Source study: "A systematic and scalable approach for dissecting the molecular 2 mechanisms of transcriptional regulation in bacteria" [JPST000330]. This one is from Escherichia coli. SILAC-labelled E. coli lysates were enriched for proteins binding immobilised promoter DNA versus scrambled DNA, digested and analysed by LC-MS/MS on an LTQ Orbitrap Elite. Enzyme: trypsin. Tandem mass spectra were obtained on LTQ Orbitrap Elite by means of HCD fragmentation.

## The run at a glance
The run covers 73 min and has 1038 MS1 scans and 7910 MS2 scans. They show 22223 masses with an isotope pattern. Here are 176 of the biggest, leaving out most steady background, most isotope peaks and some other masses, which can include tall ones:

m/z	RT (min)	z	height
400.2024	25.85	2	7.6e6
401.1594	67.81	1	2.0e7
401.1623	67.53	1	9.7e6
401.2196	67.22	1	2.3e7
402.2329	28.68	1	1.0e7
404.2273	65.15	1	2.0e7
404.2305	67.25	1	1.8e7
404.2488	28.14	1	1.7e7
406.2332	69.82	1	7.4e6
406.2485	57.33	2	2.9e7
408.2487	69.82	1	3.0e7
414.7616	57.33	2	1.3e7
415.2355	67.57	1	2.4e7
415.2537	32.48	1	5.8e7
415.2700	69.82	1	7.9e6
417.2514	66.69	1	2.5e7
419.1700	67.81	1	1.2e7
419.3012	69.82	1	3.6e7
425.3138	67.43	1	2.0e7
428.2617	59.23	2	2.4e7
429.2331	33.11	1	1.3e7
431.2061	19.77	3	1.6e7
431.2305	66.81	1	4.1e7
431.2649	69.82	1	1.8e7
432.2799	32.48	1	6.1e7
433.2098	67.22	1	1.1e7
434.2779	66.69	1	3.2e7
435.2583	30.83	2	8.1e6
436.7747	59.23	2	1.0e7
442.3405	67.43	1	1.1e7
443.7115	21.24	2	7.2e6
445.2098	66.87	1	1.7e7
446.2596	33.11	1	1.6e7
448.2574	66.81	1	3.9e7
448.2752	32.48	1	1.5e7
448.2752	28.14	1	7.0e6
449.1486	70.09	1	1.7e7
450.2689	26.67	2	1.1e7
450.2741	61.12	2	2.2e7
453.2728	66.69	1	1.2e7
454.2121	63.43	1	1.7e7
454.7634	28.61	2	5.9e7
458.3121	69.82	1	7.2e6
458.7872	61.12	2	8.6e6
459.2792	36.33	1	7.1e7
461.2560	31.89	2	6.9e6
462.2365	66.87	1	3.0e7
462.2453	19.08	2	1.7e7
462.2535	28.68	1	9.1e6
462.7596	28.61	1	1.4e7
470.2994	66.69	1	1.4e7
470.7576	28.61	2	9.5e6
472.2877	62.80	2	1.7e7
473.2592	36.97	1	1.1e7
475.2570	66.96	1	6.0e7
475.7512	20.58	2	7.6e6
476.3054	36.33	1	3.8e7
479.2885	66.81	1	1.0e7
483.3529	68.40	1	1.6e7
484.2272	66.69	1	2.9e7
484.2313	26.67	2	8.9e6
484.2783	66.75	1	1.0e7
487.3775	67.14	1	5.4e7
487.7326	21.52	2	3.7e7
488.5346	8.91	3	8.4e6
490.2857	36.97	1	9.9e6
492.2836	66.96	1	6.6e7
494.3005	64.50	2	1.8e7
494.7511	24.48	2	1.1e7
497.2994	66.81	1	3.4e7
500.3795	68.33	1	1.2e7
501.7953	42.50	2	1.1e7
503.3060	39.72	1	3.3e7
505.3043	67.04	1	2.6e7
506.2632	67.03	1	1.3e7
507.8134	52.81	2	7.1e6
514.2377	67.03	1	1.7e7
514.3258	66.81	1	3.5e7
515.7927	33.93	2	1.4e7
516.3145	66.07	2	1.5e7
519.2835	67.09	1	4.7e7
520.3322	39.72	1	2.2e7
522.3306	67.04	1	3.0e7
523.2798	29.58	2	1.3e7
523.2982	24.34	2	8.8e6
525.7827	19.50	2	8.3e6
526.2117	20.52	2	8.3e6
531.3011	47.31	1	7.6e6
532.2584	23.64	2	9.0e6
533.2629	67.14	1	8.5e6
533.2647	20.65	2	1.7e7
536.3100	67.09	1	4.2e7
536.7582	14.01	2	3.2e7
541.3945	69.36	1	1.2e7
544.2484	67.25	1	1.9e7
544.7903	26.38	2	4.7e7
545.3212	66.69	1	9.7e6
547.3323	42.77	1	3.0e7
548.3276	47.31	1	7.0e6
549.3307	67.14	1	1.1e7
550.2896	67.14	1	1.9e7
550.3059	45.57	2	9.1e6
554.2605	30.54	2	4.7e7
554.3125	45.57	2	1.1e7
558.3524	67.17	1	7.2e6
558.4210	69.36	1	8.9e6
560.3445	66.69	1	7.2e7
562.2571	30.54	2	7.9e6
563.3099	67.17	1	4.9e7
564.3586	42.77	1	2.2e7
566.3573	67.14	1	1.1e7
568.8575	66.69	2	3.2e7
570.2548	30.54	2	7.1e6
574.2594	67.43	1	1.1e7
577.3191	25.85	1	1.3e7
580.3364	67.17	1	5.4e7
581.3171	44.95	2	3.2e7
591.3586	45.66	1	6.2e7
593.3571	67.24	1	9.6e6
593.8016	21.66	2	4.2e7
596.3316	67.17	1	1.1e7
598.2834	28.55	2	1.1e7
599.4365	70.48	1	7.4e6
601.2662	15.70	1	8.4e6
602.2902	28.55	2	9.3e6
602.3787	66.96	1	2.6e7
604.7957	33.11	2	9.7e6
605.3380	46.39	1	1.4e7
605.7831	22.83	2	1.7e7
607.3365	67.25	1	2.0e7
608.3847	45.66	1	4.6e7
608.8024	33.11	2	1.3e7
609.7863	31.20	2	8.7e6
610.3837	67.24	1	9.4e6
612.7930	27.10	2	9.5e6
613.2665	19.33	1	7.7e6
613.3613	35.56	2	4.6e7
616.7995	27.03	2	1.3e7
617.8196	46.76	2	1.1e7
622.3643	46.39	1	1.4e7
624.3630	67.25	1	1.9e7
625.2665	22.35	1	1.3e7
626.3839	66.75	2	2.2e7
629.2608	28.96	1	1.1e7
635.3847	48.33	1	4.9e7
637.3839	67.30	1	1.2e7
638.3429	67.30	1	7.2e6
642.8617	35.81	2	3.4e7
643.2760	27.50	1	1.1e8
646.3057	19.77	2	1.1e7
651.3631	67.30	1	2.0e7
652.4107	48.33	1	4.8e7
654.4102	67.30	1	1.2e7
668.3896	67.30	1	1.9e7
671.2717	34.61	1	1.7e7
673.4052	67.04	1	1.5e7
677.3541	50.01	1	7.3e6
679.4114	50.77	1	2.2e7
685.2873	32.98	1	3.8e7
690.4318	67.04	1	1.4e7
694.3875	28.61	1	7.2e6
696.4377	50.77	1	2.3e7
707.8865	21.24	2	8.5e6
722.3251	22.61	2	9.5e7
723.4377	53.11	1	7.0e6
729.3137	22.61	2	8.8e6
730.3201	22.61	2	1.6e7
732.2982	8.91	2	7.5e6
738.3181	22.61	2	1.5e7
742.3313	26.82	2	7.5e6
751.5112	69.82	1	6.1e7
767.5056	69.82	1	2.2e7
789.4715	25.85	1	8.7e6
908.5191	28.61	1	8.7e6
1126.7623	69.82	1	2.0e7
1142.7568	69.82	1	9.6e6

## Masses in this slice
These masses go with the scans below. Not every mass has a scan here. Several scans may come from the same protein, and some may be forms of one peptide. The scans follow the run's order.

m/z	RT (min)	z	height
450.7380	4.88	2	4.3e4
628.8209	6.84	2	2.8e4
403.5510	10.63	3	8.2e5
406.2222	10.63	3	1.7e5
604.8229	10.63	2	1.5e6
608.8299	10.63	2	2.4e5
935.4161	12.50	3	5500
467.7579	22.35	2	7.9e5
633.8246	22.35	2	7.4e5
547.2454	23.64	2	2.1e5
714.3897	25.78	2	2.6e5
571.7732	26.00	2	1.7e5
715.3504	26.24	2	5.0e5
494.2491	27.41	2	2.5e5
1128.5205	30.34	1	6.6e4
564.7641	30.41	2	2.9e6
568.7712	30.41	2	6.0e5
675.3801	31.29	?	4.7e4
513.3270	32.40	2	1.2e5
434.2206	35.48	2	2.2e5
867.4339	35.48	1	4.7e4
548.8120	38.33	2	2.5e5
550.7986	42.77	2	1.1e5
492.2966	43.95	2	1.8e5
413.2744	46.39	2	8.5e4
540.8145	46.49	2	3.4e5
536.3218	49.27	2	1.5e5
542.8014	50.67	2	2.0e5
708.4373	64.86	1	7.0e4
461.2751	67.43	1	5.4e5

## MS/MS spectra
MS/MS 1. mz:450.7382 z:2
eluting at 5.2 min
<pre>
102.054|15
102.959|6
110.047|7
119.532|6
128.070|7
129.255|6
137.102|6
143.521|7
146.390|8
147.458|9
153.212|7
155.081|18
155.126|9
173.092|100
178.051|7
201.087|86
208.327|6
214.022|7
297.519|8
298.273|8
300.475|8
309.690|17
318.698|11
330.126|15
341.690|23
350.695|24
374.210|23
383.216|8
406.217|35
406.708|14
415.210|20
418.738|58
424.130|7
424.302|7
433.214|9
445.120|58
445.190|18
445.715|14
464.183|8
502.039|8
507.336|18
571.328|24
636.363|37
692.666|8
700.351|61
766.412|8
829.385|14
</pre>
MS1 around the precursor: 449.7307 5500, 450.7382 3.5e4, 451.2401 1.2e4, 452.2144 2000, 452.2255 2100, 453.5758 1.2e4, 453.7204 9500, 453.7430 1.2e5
Best match: unknown

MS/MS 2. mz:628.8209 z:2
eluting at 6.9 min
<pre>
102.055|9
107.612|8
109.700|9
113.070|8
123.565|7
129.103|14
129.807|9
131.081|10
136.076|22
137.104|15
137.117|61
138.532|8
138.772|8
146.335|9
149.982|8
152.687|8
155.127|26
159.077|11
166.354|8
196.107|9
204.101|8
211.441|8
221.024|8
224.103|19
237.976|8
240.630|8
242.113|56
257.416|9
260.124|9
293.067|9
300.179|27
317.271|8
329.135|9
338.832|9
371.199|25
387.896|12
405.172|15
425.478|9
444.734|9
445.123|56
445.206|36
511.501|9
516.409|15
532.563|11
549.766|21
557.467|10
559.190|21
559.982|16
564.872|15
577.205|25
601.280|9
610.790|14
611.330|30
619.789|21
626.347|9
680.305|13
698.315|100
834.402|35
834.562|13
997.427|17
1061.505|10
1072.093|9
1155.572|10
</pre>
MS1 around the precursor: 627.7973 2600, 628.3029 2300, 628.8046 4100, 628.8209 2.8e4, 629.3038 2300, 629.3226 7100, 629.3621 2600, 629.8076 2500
Best match: GTTYK[Label:13C(6)15N(2)]PTESEK[Label:13C(6)15N(2)], 99%
Marked peaks:
imm. E	102.055
a2	131.081
imm. Y	136.076
y1-H2O	137.117
y1	155.127
b2	159.077
b3-H2O	242.113
b3	260.124
y3	371.199
b4-H2O	405.172
y9++	549.766
y5	601.280

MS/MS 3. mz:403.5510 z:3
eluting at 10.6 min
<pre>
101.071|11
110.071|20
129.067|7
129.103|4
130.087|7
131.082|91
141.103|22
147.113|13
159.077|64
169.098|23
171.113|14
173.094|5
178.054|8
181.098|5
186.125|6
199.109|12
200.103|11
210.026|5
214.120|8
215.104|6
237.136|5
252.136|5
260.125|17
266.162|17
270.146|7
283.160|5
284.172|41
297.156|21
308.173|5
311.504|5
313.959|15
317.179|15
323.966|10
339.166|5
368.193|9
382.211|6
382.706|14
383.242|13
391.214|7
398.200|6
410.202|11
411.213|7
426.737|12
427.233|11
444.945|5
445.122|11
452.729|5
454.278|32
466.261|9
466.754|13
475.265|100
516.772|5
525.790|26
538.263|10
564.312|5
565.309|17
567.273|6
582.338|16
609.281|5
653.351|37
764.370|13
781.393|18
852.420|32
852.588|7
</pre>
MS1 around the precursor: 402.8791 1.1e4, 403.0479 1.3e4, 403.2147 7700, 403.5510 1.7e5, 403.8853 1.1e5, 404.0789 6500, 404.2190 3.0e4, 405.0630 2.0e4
Best match: SATPAQAQAVHK, 99%
Marked peaks:
imm. Q	101.071
imm. H	110.071
y1-H2O	129.103
y1-NH3	130.087
a2	131.082
int(PA-CO)	141.103
y1	147.113
b2	159.077
int(PA)	169.098
int(AV)	171.113
int(AT)	173.094
int(TP-H2O)	181.098
int(TP)	199.109
int(AQ)	200.103
int(VH)	237.136
int(ATP-H2O)	252.136
b3	260.125
y2-H2O	266.162
int(ATP)	270.146
y5-NH3++	283.160
y2	284.172
int(PAQ)	297.156
int(AVH)	308.173
y9+++	317.179
b4-H2O	339.166
int(PAQA)	368.193
y7-NH3++	382.706
y3	383.242
int(TPAQ)	398.200
b5-H2O	410.202
b5-H2O isotope	411.213
y8++	426.737
y8++ isotope	427.233
y4	454.278
y9-NH3++	466.754
y9++	475.265
y10++	525.790
b6-H2O	538.263
y5-NH3	565.309
y5	582.338

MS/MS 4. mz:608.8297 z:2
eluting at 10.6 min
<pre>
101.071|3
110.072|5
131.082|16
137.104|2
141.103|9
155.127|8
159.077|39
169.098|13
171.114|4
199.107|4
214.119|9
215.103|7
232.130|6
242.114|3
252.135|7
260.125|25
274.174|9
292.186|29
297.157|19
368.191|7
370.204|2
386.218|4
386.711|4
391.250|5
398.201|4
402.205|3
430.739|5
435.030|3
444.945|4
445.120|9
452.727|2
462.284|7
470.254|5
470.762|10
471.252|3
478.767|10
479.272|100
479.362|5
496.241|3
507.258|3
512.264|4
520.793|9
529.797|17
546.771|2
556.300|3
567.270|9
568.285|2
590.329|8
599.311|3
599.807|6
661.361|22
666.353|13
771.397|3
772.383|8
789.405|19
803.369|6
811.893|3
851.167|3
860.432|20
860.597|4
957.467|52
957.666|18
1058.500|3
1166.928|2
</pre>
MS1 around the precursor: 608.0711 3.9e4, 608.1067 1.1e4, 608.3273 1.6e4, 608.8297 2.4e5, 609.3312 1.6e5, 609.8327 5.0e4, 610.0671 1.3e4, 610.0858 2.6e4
Against scan 3, this peptide measures about 8.01 Da heavier. The peaks in common include scan 3's b2 and b3. Moved by the same mass, divided by the ion's charge: scan 3's y1 to 155.127, y2 to 292.186, y3 to 391.250, y4 to 462.284, y8++ to 430.739.
Best match: SATPAQAQAVHK[Label:13C(6)15N(2)], 99%
Marked peaks:
imm. Q	101.071
imm. H	110.072
a2	131.082
int(PA-CO)	141.103
y1	155.127
b2	159.077
int(PA)	169.098
int(AV)	171.114
int(TP)	199.107
a3	232.130
b3-H2O	242.114
b3	260.125
y2-H2O	274.174
y2	292.186
int(PAQ)	297.157
int(PAQA)	368.191
int(AQAV)	370.204
y7-NH3++	386.711
y3	391.250
int(TPAQ)	398.201
y8++	430.739
y4	462.284
y9-NH3++	470.762
y9++	479.272
y10-H2O++	520.793
y10++	529.797
y11-H2O++	556.300

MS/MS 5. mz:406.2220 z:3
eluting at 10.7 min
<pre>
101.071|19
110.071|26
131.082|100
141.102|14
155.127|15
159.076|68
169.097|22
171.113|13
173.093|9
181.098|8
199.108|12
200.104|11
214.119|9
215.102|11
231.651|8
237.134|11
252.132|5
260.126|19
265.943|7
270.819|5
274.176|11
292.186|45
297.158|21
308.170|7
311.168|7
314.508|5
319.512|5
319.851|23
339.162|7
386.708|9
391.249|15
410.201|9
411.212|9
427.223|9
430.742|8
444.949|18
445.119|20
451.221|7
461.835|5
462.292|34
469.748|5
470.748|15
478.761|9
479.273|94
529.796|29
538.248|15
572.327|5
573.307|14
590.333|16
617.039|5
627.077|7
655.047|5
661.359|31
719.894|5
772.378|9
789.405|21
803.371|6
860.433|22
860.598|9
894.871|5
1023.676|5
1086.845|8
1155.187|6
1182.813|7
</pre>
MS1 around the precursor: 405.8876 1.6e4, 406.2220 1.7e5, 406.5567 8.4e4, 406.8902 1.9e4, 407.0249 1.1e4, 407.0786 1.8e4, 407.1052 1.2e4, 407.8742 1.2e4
The same neutral mass as scan 4, at another charge and at about the same time. Shared peaks include that scan's b3, y1, y2, y3, y4, y8++, y9++ and y10++.
Best match: SATPAQAQAVHK[Label:13C(6)15N(2)], 99%
Marked peaks:
imm. Q	101.071
imm. H	110.071
a2	131.082
int(PA-CO)	141.102
y1	155.127
b2	159.076
int(PA)	169.097
int(AV)	171.113
int(AT)	173.093
int(TP-H2O)	181.098
int(TP)	199.108
int(AQ)	200.104
y4++	231.651
int(VH)	237.134
b3	260.126
y2-H2O	274.176
y2	292.186
int(PAQ)	297.158
int(AVH)	308.170
y9+++	319.851
b4-H2O	339.162
y7-NH3++	386.708
y3	391.249
b5-H2O	410.201
y8++	430.742
y4	462.292
y9++	479.273
y10++	529.796

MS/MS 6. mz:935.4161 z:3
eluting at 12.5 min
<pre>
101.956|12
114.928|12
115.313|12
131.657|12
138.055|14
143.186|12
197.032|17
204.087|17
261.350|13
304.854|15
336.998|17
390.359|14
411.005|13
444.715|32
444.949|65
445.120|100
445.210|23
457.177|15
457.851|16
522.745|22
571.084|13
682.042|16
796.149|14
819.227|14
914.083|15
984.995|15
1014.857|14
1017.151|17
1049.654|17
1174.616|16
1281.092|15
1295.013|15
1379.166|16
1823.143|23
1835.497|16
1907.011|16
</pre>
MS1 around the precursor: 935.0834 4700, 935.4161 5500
Best match: no confident match

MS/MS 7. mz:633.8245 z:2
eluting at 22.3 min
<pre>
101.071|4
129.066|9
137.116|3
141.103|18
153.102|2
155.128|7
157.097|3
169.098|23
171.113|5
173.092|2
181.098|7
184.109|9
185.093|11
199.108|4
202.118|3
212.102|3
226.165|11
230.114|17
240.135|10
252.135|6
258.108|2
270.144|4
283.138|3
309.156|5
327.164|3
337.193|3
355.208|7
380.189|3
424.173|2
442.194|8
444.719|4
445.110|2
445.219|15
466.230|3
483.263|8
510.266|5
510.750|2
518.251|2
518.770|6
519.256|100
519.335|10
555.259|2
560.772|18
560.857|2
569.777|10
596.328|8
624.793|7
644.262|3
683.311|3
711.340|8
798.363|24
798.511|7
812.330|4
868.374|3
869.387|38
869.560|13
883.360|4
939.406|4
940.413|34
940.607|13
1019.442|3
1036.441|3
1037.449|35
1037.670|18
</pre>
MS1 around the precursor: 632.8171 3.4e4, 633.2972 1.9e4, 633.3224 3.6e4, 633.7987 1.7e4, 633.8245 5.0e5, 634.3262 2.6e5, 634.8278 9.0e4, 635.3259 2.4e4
Best match: GATPAASDIQEAK[Label:13C(6)15N(2)], 99%
Marked peaks:
a2	101.071
b2	129.066
y1-H2O	137.116
y1	155.128
a3	202.118
b3-H2O	212.102
y2	226.165
b3	230.114
int(PAA)	240.135
int(ATP-H2O)	252.135
int(ATP)	270.144
b4-H2O	309.156
b4	327.164
y3-H2O	337.193
y3	355.208
b5-H2O	380.189
int(PAASD)	442.194
y4-NH3	466.230
y4	483.263
y10-H2O++	510.266
y10-NH3++	510.750
y10++	519.256
y11-H2O++	560.772
y11++	569.777
y5	596.328

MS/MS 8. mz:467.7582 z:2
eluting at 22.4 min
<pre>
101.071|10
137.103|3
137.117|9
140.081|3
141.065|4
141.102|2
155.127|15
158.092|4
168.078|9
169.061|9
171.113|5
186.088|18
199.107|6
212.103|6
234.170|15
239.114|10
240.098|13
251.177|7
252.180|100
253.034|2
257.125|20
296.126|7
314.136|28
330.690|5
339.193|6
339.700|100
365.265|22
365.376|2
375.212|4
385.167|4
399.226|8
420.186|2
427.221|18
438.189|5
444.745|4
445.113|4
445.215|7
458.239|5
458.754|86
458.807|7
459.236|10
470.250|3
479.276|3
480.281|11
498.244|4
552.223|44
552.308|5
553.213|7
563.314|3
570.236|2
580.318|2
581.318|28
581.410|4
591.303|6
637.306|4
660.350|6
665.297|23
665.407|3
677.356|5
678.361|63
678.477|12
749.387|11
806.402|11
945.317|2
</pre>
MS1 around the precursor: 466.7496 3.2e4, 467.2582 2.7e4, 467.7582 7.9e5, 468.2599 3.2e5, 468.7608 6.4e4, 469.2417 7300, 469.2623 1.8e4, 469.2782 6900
Best match: QGAPTDLPK[Label:13C(6)15N(2)], 99%
Marked peaks:
a1	101.071
y1-H2O	137.117
y1	155.127
a2	158.092
b2-H2O	168.078
b2-NH3	169.061
int(PT-CO)	171.113
b2	186.088
int(PT)	199.107
y2-H2O	234.170
b3-H2O	239.114
b3-NH3	240.098
y2	252.180
b3	257.125
int(PTD-H2O)	296.126
int(PTD)	314.136
y6-H2O++	330.690
y6++	339.700
y3	365.265
y7++	375.212
int(APTD)	385.167
int(PTDL)	427.221
precursor-H2O++	458.754

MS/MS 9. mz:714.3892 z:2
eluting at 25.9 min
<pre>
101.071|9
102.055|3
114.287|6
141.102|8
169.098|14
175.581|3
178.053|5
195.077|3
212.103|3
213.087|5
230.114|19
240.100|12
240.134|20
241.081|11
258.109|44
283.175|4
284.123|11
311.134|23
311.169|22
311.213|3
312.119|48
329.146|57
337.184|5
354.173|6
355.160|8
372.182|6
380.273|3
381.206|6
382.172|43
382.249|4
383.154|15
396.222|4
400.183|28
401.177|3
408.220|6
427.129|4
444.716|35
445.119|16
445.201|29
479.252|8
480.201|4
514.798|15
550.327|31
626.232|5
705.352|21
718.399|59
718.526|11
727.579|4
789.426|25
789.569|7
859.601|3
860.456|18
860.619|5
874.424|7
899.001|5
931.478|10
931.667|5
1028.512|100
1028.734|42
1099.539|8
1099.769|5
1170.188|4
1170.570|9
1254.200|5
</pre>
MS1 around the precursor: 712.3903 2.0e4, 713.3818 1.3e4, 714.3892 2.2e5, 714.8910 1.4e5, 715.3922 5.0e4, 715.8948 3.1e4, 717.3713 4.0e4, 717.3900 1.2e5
Best match: QEAAPAAAPAPAAGVK[Label:13C(6)15N(2)], 85%
Marked peaks:
a1	101.071
imm. E	102.055
int(AP-CO)	141.102
int(AP)	169.098
a2	230.114
b2-H2O	240.100
int(AAP)	240.134
b2-NH3	241.081
b2	258.109
b3-H2O	311.134
int(AAPA)	311.169
y3	311.213
b3-NH3	312.119
b3	329.146
int(APAP)	337.184
a4	372.182
b4-H2O	382.172
y4	382.249
b4-NH3	383.154
int(PAAGV)	396.222
b4	400.183
int(PAAAP)	408.220
int(PAAAPA)	479.252
b5-NH3	480.201
y12++	514.798
y6	550.327
precursor-H2O++	705.352
y8	718.399
b10-H2O	860.456
b12-H2O	1028.512
b13-H2O	1099.539

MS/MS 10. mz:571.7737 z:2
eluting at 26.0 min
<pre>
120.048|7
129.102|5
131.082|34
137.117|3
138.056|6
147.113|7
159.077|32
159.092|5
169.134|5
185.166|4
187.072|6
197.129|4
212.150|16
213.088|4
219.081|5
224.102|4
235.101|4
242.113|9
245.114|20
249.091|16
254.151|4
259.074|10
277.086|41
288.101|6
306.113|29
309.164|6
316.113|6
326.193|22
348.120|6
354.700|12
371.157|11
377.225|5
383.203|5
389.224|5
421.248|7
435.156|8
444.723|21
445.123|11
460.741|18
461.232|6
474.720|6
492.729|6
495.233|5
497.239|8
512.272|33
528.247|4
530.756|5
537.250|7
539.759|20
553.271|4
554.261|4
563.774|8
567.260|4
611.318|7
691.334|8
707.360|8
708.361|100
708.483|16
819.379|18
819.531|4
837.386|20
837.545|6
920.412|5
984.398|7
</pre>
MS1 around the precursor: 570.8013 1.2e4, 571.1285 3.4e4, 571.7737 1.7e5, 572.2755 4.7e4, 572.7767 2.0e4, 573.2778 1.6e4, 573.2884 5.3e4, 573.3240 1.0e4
Best match: SAM[Oxidation]EPVWNGK[Label:13C(6)15N(2)], 99%
Marked peaks:
a2	131.082
y1-H2O	137.117
b2	159.077
imm. W	159.092
y2	212.150
b3-CH4SO	242.113
b3-H2O	288.101
b3	306.113
y3-NH3	309.164
y3	326.193
int(AM[Oxidation]E)	348.120
y6++	354.700
b4-CH4SO	371.157
int(PVW)	383.203
b4	435.156
y4	512.272

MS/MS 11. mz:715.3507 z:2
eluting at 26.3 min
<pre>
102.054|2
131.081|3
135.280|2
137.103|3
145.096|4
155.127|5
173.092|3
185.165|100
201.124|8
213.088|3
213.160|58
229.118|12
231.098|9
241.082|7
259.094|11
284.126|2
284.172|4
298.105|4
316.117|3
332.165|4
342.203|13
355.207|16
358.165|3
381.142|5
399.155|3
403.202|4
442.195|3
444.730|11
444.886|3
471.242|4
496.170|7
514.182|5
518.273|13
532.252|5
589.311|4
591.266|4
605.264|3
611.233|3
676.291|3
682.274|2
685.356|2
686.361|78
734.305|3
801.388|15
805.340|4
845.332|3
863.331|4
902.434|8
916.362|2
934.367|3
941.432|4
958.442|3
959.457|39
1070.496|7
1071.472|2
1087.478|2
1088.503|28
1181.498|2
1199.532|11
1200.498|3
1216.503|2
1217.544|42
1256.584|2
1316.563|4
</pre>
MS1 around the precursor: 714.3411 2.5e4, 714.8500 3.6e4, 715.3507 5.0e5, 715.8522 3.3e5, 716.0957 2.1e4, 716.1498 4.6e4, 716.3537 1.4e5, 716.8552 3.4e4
Best match: LVEEGTDPAYAEK[Label:13C(6)15N(2)], 99%
Marked peaks:
imm. E	102.054
y1	155.127
a2	185.165
int(VE-CO)	201.124
int(DP)	213.088
b2	213.160
int(VE)	229.118
int(EE-CO)	231.098
int(EE-H2O)	241.082
int(EE)	259.094
int(DPA)	284.126
y2	284.172
int(EEG-H2O)	298.105
int(EEG)	316.117
int(PAY)	332.165
b3	342.203
y3	355.207
int(VEE)	358.165
int(PAYA)	403.202
b4	471.242
y4	518.273
y5	589.311
y6	686.361
y7	801.388
y8	902.434
y9	959.457
y10-H2O	1070.496
y10-NH3	1071.472
y10	1088.503
y11-H2O	1199.532
y11	1217.544

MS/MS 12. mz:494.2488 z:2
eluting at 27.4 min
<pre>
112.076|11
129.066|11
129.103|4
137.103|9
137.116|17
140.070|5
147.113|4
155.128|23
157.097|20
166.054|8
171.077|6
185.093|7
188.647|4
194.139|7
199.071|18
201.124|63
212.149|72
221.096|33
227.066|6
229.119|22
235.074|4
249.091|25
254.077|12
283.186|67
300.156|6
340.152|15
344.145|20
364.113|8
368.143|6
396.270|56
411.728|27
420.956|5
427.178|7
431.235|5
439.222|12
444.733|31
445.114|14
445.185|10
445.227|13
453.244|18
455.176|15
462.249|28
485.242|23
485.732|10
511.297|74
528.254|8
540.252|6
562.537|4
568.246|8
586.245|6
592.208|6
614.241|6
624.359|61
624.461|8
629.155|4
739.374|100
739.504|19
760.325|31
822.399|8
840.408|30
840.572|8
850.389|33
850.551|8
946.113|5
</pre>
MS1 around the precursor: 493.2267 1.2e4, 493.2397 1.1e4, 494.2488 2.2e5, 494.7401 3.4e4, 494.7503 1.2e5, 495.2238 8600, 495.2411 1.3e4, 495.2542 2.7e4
Best match: M[Oxidation]TDLDLAGK[Label:13C(6)15N(2)], 99%
Marked peaks:
y1-H2O	137.116
y1	155.128
b2-CH4SO	185.093
y2-H2O	194.139
y2	212.149
a2	221.096
b2	249.091
y3	283.186
int(DLA)	300.156
int(DLD)	344.145
y4	396.270
y8-H2O++	411.728
precursor-CH4SO++	462.249
precursor-H2O++	485.242
precursor-NH3++	485.732
y5	511.297

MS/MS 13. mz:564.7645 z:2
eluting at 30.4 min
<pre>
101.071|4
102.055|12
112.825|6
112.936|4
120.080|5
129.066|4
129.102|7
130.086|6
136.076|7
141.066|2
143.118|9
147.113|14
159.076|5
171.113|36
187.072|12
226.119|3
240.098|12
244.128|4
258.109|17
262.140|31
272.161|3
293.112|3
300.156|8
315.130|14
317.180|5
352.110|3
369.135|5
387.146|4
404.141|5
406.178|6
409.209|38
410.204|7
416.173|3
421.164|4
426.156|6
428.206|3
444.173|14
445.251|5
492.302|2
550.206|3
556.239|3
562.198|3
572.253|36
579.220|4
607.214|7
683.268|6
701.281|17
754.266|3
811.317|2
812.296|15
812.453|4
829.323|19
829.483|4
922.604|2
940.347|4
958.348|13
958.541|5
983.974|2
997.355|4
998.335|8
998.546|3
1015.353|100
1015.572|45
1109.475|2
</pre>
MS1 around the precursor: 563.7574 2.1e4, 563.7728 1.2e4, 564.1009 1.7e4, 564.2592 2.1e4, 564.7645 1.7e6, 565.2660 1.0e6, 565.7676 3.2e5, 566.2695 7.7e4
Best match: IGEQEYFDK, 99%
Marked peaks:
imm. Q	101.071
imm. E	102.055
imm. F	120.080
y1-H2O	129.102
y1-NH3	130.086
imm. Y	136.076
a2	143.118
y1	147.113
b2	171.113
y2-H2O	244.128
y2	262.140
a3	272.161
b3	300.156
int(GEQ)	315.130
int(EQE-H2O)	369.135
int(EQE)	387.146
y3	409.209
b4-H2O	410.204
int(GEQE)	444.173

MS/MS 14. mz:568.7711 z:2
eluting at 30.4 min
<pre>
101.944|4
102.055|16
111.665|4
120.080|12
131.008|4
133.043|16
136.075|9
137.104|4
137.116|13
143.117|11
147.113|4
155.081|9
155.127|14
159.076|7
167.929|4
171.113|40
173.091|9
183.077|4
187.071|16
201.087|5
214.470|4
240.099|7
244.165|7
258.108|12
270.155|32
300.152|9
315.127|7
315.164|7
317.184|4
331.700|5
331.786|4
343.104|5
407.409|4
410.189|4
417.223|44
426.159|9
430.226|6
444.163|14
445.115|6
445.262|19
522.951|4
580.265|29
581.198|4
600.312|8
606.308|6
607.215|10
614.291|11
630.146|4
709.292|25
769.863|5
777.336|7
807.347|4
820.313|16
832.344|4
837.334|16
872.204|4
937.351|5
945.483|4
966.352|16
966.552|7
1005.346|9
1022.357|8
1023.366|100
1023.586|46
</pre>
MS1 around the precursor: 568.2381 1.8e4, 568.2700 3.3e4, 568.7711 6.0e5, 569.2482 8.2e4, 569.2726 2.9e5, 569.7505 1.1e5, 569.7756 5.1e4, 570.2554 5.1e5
Compared with scan 13, the neutral mass is about 8.01 Da heavier. Recurring here: that scan's b2 and b3. Moved by the same mass: scan 13's y1 to 155.127, y2 to 270.155, y3 to 417.223.
Best match: IGEQEYFDK[Label:13C(6)15N(2)], 99%
Marked peaks:
imm. E	102.055
imm. F	120.080
imm. Y	136.075
y1-H2O	137.116
a2	143.117
y1	155.127
b2	171.113
y2	270.155
b3	300.152
int(GEQ)	315.127
y3	417.223
int(YFD)	426.159

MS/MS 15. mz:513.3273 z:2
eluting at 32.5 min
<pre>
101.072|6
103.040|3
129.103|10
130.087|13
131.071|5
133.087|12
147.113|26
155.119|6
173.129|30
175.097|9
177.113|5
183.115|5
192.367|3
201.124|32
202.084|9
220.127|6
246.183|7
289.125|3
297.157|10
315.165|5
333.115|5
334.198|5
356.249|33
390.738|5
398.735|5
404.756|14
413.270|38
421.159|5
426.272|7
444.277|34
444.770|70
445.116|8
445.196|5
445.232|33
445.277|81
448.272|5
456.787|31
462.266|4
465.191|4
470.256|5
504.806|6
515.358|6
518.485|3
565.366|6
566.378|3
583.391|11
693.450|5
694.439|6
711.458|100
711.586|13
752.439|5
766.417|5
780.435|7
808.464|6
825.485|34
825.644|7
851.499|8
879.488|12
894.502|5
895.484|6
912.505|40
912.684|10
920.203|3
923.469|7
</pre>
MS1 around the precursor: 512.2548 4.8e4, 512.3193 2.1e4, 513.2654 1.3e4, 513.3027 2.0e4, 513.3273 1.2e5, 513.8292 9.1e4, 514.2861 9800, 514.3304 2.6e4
Best match: LSNPVRLVK, 99%
Marked peaks:
y1-H2O	129.103
y1-NH3	130.087
y1	147.113
a2	173.129
b2-H2O	183.115
b2	201.124
y2	246.183
b3-H2O	297.157
b3	315.165
b6++	334.198
y6++	356.249
b7++	390.738
y7-NH3++	404.756
y7++	413.270
y8-NH3++	448.272
y8++	456.787
precursor-NH3++	504.806
y4	515.358

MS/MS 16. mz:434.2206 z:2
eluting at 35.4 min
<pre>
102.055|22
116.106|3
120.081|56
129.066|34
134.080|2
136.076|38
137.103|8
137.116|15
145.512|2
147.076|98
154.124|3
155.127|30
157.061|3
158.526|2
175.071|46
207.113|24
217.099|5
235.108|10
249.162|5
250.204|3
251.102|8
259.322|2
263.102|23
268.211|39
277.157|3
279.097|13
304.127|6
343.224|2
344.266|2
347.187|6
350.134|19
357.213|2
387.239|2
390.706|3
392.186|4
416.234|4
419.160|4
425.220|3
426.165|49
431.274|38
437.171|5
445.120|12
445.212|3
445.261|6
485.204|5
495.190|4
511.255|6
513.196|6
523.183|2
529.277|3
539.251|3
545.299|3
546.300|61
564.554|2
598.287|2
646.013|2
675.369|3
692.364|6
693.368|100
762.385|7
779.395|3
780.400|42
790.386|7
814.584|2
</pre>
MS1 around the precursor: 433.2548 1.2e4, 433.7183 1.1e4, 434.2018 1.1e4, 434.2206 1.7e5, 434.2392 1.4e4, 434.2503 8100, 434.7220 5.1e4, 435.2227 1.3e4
Best match: SSFDYLK[Label:13C(6)15N(2)], 99%
Marked peaks:
imm. F	120.081
imm. Y	136.076
y1-H2O	137.116
a2	147.076
y1	155.127
b2-H2O	157.061
b2	175.071
int(SF-CO)	207.113
int(SF-H2O)	217.099
int(SF)	235.108
int(YL-CO)	249.162
y2-H2O	250.204
int(DY-CO)	251.102
int(FD)	263.102
y2	268.211
int(YL)	277.157
int(DY)	279.097
b3-H2O	304.127
y5++	347.187
int(SFD)	350.134
y6++	390.706
int(DYL)	392.186
b4-H2O	419.160
int(FDY)	426.165
y3	431.274
b4	437.171
int(SFDY)	513.196
y4-NH3	529.277
int(FDYL)	539.251
y4	546.300
y5	693.368
y6-H2O	762.385
y6	780.400

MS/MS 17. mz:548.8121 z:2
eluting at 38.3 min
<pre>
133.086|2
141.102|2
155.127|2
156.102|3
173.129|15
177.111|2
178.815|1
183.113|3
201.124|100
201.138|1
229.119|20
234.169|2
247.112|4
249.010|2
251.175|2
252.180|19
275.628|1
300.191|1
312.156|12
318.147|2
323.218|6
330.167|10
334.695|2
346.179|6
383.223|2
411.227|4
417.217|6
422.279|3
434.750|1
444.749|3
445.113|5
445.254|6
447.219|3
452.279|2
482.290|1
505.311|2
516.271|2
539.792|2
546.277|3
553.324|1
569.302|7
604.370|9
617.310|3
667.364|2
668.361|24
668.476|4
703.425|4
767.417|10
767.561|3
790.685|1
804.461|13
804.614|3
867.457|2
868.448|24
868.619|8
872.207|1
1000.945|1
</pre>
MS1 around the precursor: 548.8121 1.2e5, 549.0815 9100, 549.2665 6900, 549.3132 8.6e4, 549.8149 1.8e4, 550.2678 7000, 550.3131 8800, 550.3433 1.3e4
Best match: DITVVM[Oxidation]VAPK[Label:13C(6)15N(2)], 99%
Marked peaks:
y1	155.127
a2	201.124
b2	229.119
y2-H2O	234.169
int(VM[Oxidation])	247.112
y2	252.180
int(TVV)	300.191
b3-H2O	312.156
int(M[Oxidation]VA)	318.147
y3	323.218
b3	330.167
y6++	334.695
int(VVM[Oxidation])	346.179
b4-H2O	411.227
int(VM[Oxidation]VA)	417.217
int(VVM[Oxidation]V)	445.254
y9-H2O++	482.290

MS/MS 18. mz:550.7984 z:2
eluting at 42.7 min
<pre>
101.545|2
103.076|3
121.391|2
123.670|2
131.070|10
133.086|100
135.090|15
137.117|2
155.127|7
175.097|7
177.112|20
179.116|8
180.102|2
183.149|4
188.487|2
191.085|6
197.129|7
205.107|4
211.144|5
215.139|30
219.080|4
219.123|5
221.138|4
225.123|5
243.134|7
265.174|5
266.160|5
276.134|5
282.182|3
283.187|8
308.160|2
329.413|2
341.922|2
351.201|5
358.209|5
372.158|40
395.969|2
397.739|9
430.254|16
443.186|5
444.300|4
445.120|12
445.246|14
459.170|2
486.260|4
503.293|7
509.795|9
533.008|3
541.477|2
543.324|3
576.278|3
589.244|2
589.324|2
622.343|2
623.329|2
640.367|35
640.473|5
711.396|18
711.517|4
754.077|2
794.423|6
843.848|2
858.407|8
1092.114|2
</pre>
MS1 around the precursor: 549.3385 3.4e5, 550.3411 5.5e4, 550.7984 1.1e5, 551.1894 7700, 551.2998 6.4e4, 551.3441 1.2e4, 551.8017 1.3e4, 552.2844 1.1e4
Best match: EIM[Oxidation]APLFQK[Label:13C(6)15N(2)], 99%
Marked peaks:
y1-H2O	137.117
y1	155.127
a2	215.139
b2-H2O	225.123
b2	243.134
y2-H2O	265.174
y2-NH3	266.160
int(APL)	282.182
y2	283.187
int(PLF)	358.209
b3-H2O	372.158
y3	430.254
b4-H2O	443.186
y4	543.324

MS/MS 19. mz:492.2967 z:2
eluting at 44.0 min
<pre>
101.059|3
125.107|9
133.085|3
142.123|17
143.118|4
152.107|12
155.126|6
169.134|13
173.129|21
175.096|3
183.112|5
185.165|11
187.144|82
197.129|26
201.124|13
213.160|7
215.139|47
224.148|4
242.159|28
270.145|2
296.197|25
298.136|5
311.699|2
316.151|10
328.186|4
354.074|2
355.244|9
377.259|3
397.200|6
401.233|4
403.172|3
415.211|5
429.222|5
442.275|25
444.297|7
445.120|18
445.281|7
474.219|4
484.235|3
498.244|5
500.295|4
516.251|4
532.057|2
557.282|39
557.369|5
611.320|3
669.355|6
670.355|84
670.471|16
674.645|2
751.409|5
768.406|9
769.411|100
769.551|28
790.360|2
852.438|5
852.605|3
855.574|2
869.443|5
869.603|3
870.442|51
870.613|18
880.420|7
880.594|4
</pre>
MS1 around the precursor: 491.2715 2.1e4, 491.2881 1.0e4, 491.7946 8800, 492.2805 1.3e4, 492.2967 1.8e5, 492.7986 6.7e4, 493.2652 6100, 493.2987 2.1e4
Best match: LTVLDSLSK[Label:13C(6)15N(2)], 99%
Marked peaks:
y1	155.126
a2	187.144
b2-H2O	197.129
b2	215.139
y2-H2O	224.148
y2	242.159
b3-H2O	296.197
int(LDS-H2O)	298.136
int(LDS)	316.151
int(VLD)	328.186
y3	355.244
y4	442.275

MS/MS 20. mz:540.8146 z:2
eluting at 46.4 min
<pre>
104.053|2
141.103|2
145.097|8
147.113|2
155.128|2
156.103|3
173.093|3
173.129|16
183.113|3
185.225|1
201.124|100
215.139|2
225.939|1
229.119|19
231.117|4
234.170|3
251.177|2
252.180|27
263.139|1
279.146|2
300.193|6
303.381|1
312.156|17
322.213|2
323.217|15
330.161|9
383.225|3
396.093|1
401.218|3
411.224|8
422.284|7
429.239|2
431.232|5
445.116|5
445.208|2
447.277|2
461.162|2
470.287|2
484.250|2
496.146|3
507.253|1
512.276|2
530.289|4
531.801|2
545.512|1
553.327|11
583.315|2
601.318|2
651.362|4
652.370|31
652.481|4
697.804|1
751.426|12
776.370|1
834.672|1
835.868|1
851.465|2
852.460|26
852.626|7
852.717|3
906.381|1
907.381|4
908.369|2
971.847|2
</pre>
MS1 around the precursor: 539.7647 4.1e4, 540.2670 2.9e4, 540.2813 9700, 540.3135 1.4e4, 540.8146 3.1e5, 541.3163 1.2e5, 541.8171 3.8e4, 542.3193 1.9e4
Compared with scan 17, this peptide measures about 15.99 Da lighter. The peaks in common include that scan's b2, y1, y2 and y3.
Best match: DITVVMVAPK[Label:13C(6)15N(2)], 99%
Marked peaks:
imm. M	104.053
y1	155.128
a2	201.124
int(IT)	215.139
b2	229.119
int(VM)	231.117
y2-H2O	234.170
y2	252.180
int(TVV)	300.193
b3-H2O	312.156
y3	323.217
int(VMVA)	401.218
b4-H2O	411.224
y4	422.284
b4	429.239
int(TVVM)	431.232
y5	553.327

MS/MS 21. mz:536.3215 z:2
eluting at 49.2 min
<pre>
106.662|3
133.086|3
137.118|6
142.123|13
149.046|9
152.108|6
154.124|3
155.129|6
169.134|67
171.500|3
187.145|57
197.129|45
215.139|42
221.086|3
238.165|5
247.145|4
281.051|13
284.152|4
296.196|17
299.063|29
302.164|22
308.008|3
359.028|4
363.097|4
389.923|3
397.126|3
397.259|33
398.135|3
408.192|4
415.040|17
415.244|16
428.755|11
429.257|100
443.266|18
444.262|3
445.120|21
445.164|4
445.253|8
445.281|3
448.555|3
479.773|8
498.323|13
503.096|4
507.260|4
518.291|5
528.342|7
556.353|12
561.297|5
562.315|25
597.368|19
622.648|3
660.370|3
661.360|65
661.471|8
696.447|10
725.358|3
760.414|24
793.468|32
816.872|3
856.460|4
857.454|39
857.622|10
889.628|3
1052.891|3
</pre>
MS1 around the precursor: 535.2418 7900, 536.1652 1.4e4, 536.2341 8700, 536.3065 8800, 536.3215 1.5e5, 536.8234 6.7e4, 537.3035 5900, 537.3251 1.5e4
Best match: ITPVVFIM[Oxidation]K[Label:13C(6)15N(2)], 99%
Marked peaks:
y1-H2O	137.118
y1	155.129
a2	187.145
b2-H2O	197.129
b2	215.139
y2-CH4SO	238.165
int(VF)	247.145
y2-H2O	284.152
int(PVV)	296.196
y2	302.164
y7-CH4SO++	397.259
int(FIM[Oxidation])	408.192
y3	415.244
y7++	429.257
int(PVVF)	443.266
int(PVVF) isotope	444.262
y8++	479.773
y4-CH4SO	498.323
int(VFIM[Oxidation])	507.260
int(PVVFI)	556.353
y4	562.315
y6-CH4SO	696.447

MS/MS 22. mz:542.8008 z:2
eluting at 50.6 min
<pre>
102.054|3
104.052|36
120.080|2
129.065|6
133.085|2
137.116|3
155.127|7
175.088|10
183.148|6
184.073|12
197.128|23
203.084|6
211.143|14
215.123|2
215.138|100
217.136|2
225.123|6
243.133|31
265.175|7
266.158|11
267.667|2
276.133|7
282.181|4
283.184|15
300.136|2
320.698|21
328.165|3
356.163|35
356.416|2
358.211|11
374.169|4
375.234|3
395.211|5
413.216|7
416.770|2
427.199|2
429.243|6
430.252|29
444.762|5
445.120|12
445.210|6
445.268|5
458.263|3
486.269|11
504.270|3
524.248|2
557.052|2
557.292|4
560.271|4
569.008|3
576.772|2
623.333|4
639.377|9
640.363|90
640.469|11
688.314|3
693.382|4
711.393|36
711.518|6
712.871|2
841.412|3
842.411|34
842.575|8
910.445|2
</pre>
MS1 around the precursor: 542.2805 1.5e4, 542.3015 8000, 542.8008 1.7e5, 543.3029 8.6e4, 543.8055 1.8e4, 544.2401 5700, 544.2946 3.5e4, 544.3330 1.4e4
Compared with scan 18, the neutral mass is about 16.00 Da lighter. The peaks in common include that scan's b2, y1, y2 and y3.
Best match: EIMAPLFQK[Label:13C(6)15N(2)], 99%
Marked peaks:
a1	102.054
imm. M	104.052
imm. F	120.080
y1-H2O	137.116
y1	155.127
int(MA-CO)	175.088
int(PL-CO)	183.148
int(MA)	203.084
int(PL)	211.143
a2	215.138
b2-H2O	225.123
b2	243.133
y2-H2O	265.175
y2-NH3	266.158
int(FQ)	276.133
int(APL)	282.181
y2	283.184
int(MAP)	300.136
y5++	320.698
b3-H2O	356.163
int(PLF)	358.211
b3	374.169
int(IMAP)	413.216
b4-H2O	427.199
int(APLF)	429.243
y3	430.252
b4	445.210
int(PLFQ)	486.269
b5-H2O	524.248

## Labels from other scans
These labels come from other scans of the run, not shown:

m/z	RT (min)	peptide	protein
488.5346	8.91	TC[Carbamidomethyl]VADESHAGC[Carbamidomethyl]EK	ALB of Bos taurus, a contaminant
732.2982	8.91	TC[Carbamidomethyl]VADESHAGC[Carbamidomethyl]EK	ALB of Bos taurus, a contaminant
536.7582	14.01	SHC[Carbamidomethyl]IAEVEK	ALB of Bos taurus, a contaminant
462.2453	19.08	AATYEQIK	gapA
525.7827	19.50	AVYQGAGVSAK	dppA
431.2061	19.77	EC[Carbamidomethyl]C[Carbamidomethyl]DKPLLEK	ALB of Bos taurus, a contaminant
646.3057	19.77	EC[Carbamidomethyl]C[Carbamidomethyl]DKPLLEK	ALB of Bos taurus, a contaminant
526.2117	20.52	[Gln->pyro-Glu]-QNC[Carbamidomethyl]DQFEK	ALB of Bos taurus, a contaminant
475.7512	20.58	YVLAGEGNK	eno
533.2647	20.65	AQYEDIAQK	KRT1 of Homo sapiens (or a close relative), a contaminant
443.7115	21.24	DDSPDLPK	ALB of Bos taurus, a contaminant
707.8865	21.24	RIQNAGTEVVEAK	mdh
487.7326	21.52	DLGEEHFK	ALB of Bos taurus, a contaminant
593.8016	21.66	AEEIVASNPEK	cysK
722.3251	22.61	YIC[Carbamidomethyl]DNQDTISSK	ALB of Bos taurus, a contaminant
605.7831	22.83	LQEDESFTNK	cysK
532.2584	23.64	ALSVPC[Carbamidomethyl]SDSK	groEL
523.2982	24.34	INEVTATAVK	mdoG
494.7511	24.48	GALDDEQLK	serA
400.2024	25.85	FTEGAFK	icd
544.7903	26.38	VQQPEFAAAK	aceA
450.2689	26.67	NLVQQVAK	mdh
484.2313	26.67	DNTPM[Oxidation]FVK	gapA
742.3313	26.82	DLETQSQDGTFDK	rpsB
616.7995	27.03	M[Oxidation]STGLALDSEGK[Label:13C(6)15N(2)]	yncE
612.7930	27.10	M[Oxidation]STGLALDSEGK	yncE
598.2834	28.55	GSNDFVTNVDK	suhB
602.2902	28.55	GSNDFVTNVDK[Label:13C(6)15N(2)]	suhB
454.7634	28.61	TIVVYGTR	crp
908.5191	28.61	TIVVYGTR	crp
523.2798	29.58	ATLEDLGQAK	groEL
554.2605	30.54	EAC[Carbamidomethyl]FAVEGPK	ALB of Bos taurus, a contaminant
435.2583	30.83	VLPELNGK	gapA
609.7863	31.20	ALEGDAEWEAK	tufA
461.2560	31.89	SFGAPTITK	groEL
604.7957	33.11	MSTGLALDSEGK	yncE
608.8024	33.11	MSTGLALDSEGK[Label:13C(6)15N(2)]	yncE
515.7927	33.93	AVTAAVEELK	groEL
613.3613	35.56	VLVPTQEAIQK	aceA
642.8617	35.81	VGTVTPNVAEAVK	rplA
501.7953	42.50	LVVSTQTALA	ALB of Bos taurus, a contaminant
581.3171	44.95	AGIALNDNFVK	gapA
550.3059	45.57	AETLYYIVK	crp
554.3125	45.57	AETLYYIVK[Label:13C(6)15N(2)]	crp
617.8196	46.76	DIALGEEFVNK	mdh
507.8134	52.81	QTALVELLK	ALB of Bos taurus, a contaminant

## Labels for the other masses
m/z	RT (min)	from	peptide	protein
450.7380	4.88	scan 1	unknown	-
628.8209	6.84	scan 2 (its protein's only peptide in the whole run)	GTTYK[Label:13C(6)15N(2)]PTESEK[Label:13C(6)15N(2)]	envC (rests on one peptide)
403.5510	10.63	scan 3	SATPAQAQAVHK	tpiA
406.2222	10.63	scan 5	SATPAQAQAVHK[Label:13C(6)15N(2)]	tpiA
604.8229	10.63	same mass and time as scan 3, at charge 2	SATPAQAQAVHK	tpiA
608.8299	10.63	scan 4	SATPAQAQAVHK[Label:13C(6)15N(2)]	tpiA
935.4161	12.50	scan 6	unknown	-
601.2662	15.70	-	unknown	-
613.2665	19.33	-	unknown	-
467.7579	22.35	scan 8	QGAPTDLPK[Label:13C(6)15N(2)]	rcsB
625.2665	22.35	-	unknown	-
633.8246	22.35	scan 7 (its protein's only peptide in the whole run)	GATPAASDIQEAK[Label:13C(6)15N(2)]	proP (rests on one peptide)
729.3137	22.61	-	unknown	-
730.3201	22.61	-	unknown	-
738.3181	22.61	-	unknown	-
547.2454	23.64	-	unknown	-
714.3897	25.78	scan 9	QEAAPAAAPAPAAGVK[Label:13C(6)15N(2)]	aceF
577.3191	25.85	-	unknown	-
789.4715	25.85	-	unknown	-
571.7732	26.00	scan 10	SAM[Oxidation]EPVWNGK[Label:13C(6)15N(2)]	aceF
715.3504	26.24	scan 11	LVEEGTDPAYAEK[Label:13C(6)15N(2)]	ilvC
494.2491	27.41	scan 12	M[Oxidation]TDLDLAGK[Label:13C(6)15N(2)]	pgk
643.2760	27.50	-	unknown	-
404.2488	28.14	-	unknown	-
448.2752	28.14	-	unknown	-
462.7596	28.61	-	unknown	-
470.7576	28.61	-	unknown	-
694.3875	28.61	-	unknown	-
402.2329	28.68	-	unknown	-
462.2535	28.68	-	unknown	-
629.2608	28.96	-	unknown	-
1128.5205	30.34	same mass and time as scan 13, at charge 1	IGEQEYFDK	ilvC
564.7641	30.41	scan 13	IGEQEYFDK	ilvC
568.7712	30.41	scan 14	IGEQEYFDK[Label:13C(6)15N(2)]	ilvC
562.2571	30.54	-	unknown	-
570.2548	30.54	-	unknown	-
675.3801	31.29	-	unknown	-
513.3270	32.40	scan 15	LSNPVRLVK	pgk
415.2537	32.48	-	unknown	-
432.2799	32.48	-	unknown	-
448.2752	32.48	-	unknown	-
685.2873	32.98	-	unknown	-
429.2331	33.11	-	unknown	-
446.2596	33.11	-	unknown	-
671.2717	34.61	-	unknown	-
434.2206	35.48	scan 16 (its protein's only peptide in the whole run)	SSFDYLK[Label:13C(6)15N(2)]	nadR (rests on one peptide)
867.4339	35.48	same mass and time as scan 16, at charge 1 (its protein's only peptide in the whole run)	SSFDYLK[Label:13C(6)15N(2)]	nadR (rests on one peptide)
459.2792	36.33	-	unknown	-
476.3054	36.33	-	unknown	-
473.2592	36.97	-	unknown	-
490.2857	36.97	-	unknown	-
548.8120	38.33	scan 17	DITVVM[Oxidation]VAPK[Label:13C(6)15N(2)]	ilvC
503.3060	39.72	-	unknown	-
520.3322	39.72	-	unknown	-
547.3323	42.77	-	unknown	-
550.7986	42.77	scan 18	EIM[Oxidation]APLFQK[Label:13C(6)15N(2)]	ilvC
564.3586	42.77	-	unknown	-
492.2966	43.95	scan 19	LTVLDSLSK[Label:13C(6)15N(2)]	pgk
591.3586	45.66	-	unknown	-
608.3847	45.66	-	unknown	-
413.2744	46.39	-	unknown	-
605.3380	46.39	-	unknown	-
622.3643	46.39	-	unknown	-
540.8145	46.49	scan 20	DITVVMVAPK[Label:13C(6)15N(2)]	ilvC
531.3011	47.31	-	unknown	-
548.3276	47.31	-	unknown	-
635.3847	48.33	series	probably a PEG-type polymer or detergent, one of a series 44.026 Da apart in neutral mass	-
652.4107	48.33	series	probably a PEG-type polymer or detergent, one of a series 44.026 Da apart in neutral mass	-
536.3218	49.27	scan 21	ITPVVFIM[Oxidation]K[Label:13C(6)15N(2)]	aceF
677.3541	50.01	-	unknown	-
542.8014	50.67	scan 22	EIMAPLFQK[Label:13C(6)15N(2)]	ilvC
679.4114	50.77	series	probably a PEG-type polymer or detergent, one of a series 44.026 Da apart in neutral mass	-
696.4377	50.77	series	probably a PEG-type polymer or detergent, one of a series 44.026 Da apart in neutral mass	-
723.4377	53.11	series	probably a PEG-type polymer or detergent, one of a series 44.026 Da apart in neutral mass	-
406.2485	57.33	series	probably a PEG-type polymer or detergent, one of a series 44.026 Da apart in neutral mass	-
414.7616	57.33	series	probably a PEG-type polymer or detergent, one of a series 44.026 Da apart in neutral mass	-
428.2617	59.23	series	probably a PEG-type polymer or detergent, one of a series 44.026 Da apart in neutral mass	-
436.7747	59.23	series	probably a PEG-type polymer or detergent, one of a series 44.026 Da apart in neutral mass	-
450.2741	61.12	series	probably a PEG-type polymer or detergent, one of a series 44.026 Da apart in neutral mass	-
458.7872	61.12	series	probably a PEG-type polymer or detergent, one of a series 44.026 Da apart in neutral mass	-
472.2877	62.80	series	probably a PEG-type polymer or detergent, one of a series 44.026 Da apart in neutral mass	-
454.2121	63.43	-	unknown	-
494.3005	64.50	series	probably a PEG-type polymer or detergent, one of a series 44.026 Da apart in neutral mass	-
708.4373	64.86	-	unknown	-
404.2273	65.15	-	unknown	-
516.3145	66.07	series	probably a PEG-type polymer or detergent, one of a series 44.026 Da apart in neutral mass	-
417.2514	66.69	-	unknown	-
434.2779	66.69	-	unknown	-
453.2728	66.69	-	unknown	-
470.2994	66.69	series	probably a PEG-type polymer or detergent, one of a series 44.026 Da apart in neutral mass	-
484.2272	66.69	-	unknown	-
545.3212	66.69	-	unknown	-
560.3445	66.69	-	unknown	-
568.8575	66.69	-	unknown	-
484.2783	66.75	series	probably a PEG-type polymer or detergent, one of a series 44.026 Da apart in neutral mass	-
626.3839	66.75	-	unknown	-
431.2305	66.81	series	probably a PEG-type polymer or detergent, one of a series 44.026 Da apart in neutral mass	-
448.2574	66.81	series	probably a PEG-type polymer or detergent, one of a series 44.026 Da apart in neutral mass	-
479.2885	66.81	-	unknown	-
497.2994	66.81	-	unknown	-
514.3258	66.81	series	probably a PEG-type polymer or detergent, one of a series 44.026 Da apart in neutral mass	-
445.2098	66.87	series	probably a PEG-type polymer or detergent, one of a series 44.026 Da apart in neutral mass	-
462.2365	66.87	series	probably a PEG-type polymer or detergent, one of a series 44.026 Da apart in neutral mass	-
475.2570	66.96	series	probably a PEG-type polymer or detergent, one of a series 44.026 Da apart in neutral mass	-
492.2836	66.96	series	probably a PEG-type polymer or detergent, one of a series 44.026 Da apart in neutral mass	-
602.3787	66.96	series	probably a PEG-type polymer or detergent, one of a series 44.026 Da apart in neutral mass	-
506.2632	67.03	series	probably a PEG-type polymer or detergent, one of a series 44.026 Da apart in neutral mass	-
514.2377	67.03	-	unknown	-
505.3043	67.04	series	probably a PEG-type polymer or detergent, one of a series 44.026 Da apart in neutral mass	-
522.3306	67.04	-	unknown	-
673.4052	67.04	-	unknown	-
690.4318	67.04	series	probably a PEG-type polymer or detergent, one of a series 44.026 Da apart in neutral mass	-
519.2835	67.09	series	probably a PEG-type polymer or detergent, one of a series 44.026 Da apart in neutral mass	-
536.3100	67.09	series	probably a PEG-type polymer or detergent, one of a series 44.026 Da apart in neutral mass	-
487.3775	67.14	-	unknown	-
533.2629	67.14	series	probably a PEG-type polymer or detergent, one of a series 44.026 Da apart in neutral mass	-
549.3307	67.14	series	probably a PEG-type polymer or detergent, one of a series 44.026 Da apart in neutral mass	-
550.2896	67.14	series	probably a PEG-type polymer or detergent, one of a series 44.026 Da apart in neutral mass	-
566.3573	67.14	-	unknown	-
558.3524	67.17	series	probably a PEG-type polymer or detergent, one of a series 44.026 Da apart in neutral mass	-
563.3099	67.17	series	probably a PEG-type polymer or detergent, one of a series 44.026 Da apart in neutral mass	-
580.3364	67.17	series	probably a PEG-type polymer or detergent, one of a series 44.026 Da apart in neutral mass	-
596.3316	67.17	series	probably a PEG-type polymer or detergent, one of a series 44.026 Da apart in neutral mass	-
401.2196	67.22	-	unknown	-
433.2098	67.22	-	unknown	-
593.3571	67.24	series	probably a PEG-type polymer or detergent, one of a series 44.026 Da apart in neutral mass	-
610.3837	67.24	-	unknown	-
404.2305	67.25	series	probably a PEG-type polymer or detergent, one of a series 44.026 Da apart in neutral mass	-
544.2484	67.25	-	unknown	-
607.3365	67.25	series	probably a PEG-type polymer or detergent, one of a series 44.026 Da apart in neutral mass	-
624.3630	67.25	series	probably a PEG-type polymer or detergent, one of a series 44.026 Da apart in neutral mass	-
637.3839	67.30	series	probably a PEG-type polymer or detergent, one of a series 44.026 Da apart in neutral mass	-
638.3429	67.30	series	probably a PEG-type polymer or detergent, one of a series 44.026 Da apart in neutral mass	-
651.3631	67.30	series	probably a PEG-type polymer or detergent, one of a series 44.026 Da apart in neutral mass	-
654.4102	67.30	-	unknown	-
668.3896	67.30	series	probably a PEG-type polymer or detergent, one of a series 44.026 Da apart in neutral mass	-
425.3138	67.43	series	probably a PEG-type polymer or detergent, one of a series 44.026 Da apart in neutral mass	-
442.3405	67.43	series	probably a PEG-type polymer or detergent, one of a series 44.026 Da apart in neutral mass	-
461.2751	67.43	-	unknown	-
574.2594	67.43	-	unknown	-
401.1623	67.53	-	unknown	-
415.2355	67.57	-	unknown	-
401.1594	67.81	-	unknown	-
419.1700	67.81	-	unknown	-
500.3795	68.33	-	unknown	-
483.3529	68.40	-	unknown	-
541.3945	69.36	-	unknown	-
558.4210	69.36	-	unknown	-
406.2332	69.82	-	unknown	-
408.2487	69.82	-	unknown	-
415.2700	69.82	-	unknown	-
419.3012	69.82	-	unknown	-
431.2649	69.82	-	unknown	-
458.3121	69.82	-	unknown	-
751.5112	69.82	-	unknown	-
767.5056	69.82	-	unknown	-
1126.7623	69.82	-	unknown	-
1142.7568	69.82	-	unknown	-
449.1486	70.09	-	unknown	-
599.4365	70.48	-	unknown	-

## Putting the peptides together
- Scans 9, 10 and 21: 3 peptides of Dihydrolipoyllysine-residue acetyltransferase component of pyruvate dehydrogenase complex (aceF, P06959). These scans cover residues 192-207, 457-465 and 578-587 of its 630 residues.
- Scans 11, 13, 14, 17, 18, 20 and 22: 4 peptides of Ketol-acid reductoisomerase (NADP(+)) (ilvC, P58256). These scans cover residues 146-155, 240-252, 294-302 and 349-357 of its 491 residues.
- Scans 12, 15 and 19: 3 peptides of Phosphoglycerate kinase (pgk, Q8XD03). These scans cover residues 6-14, 85-93 and 198-206 of its 387 residues.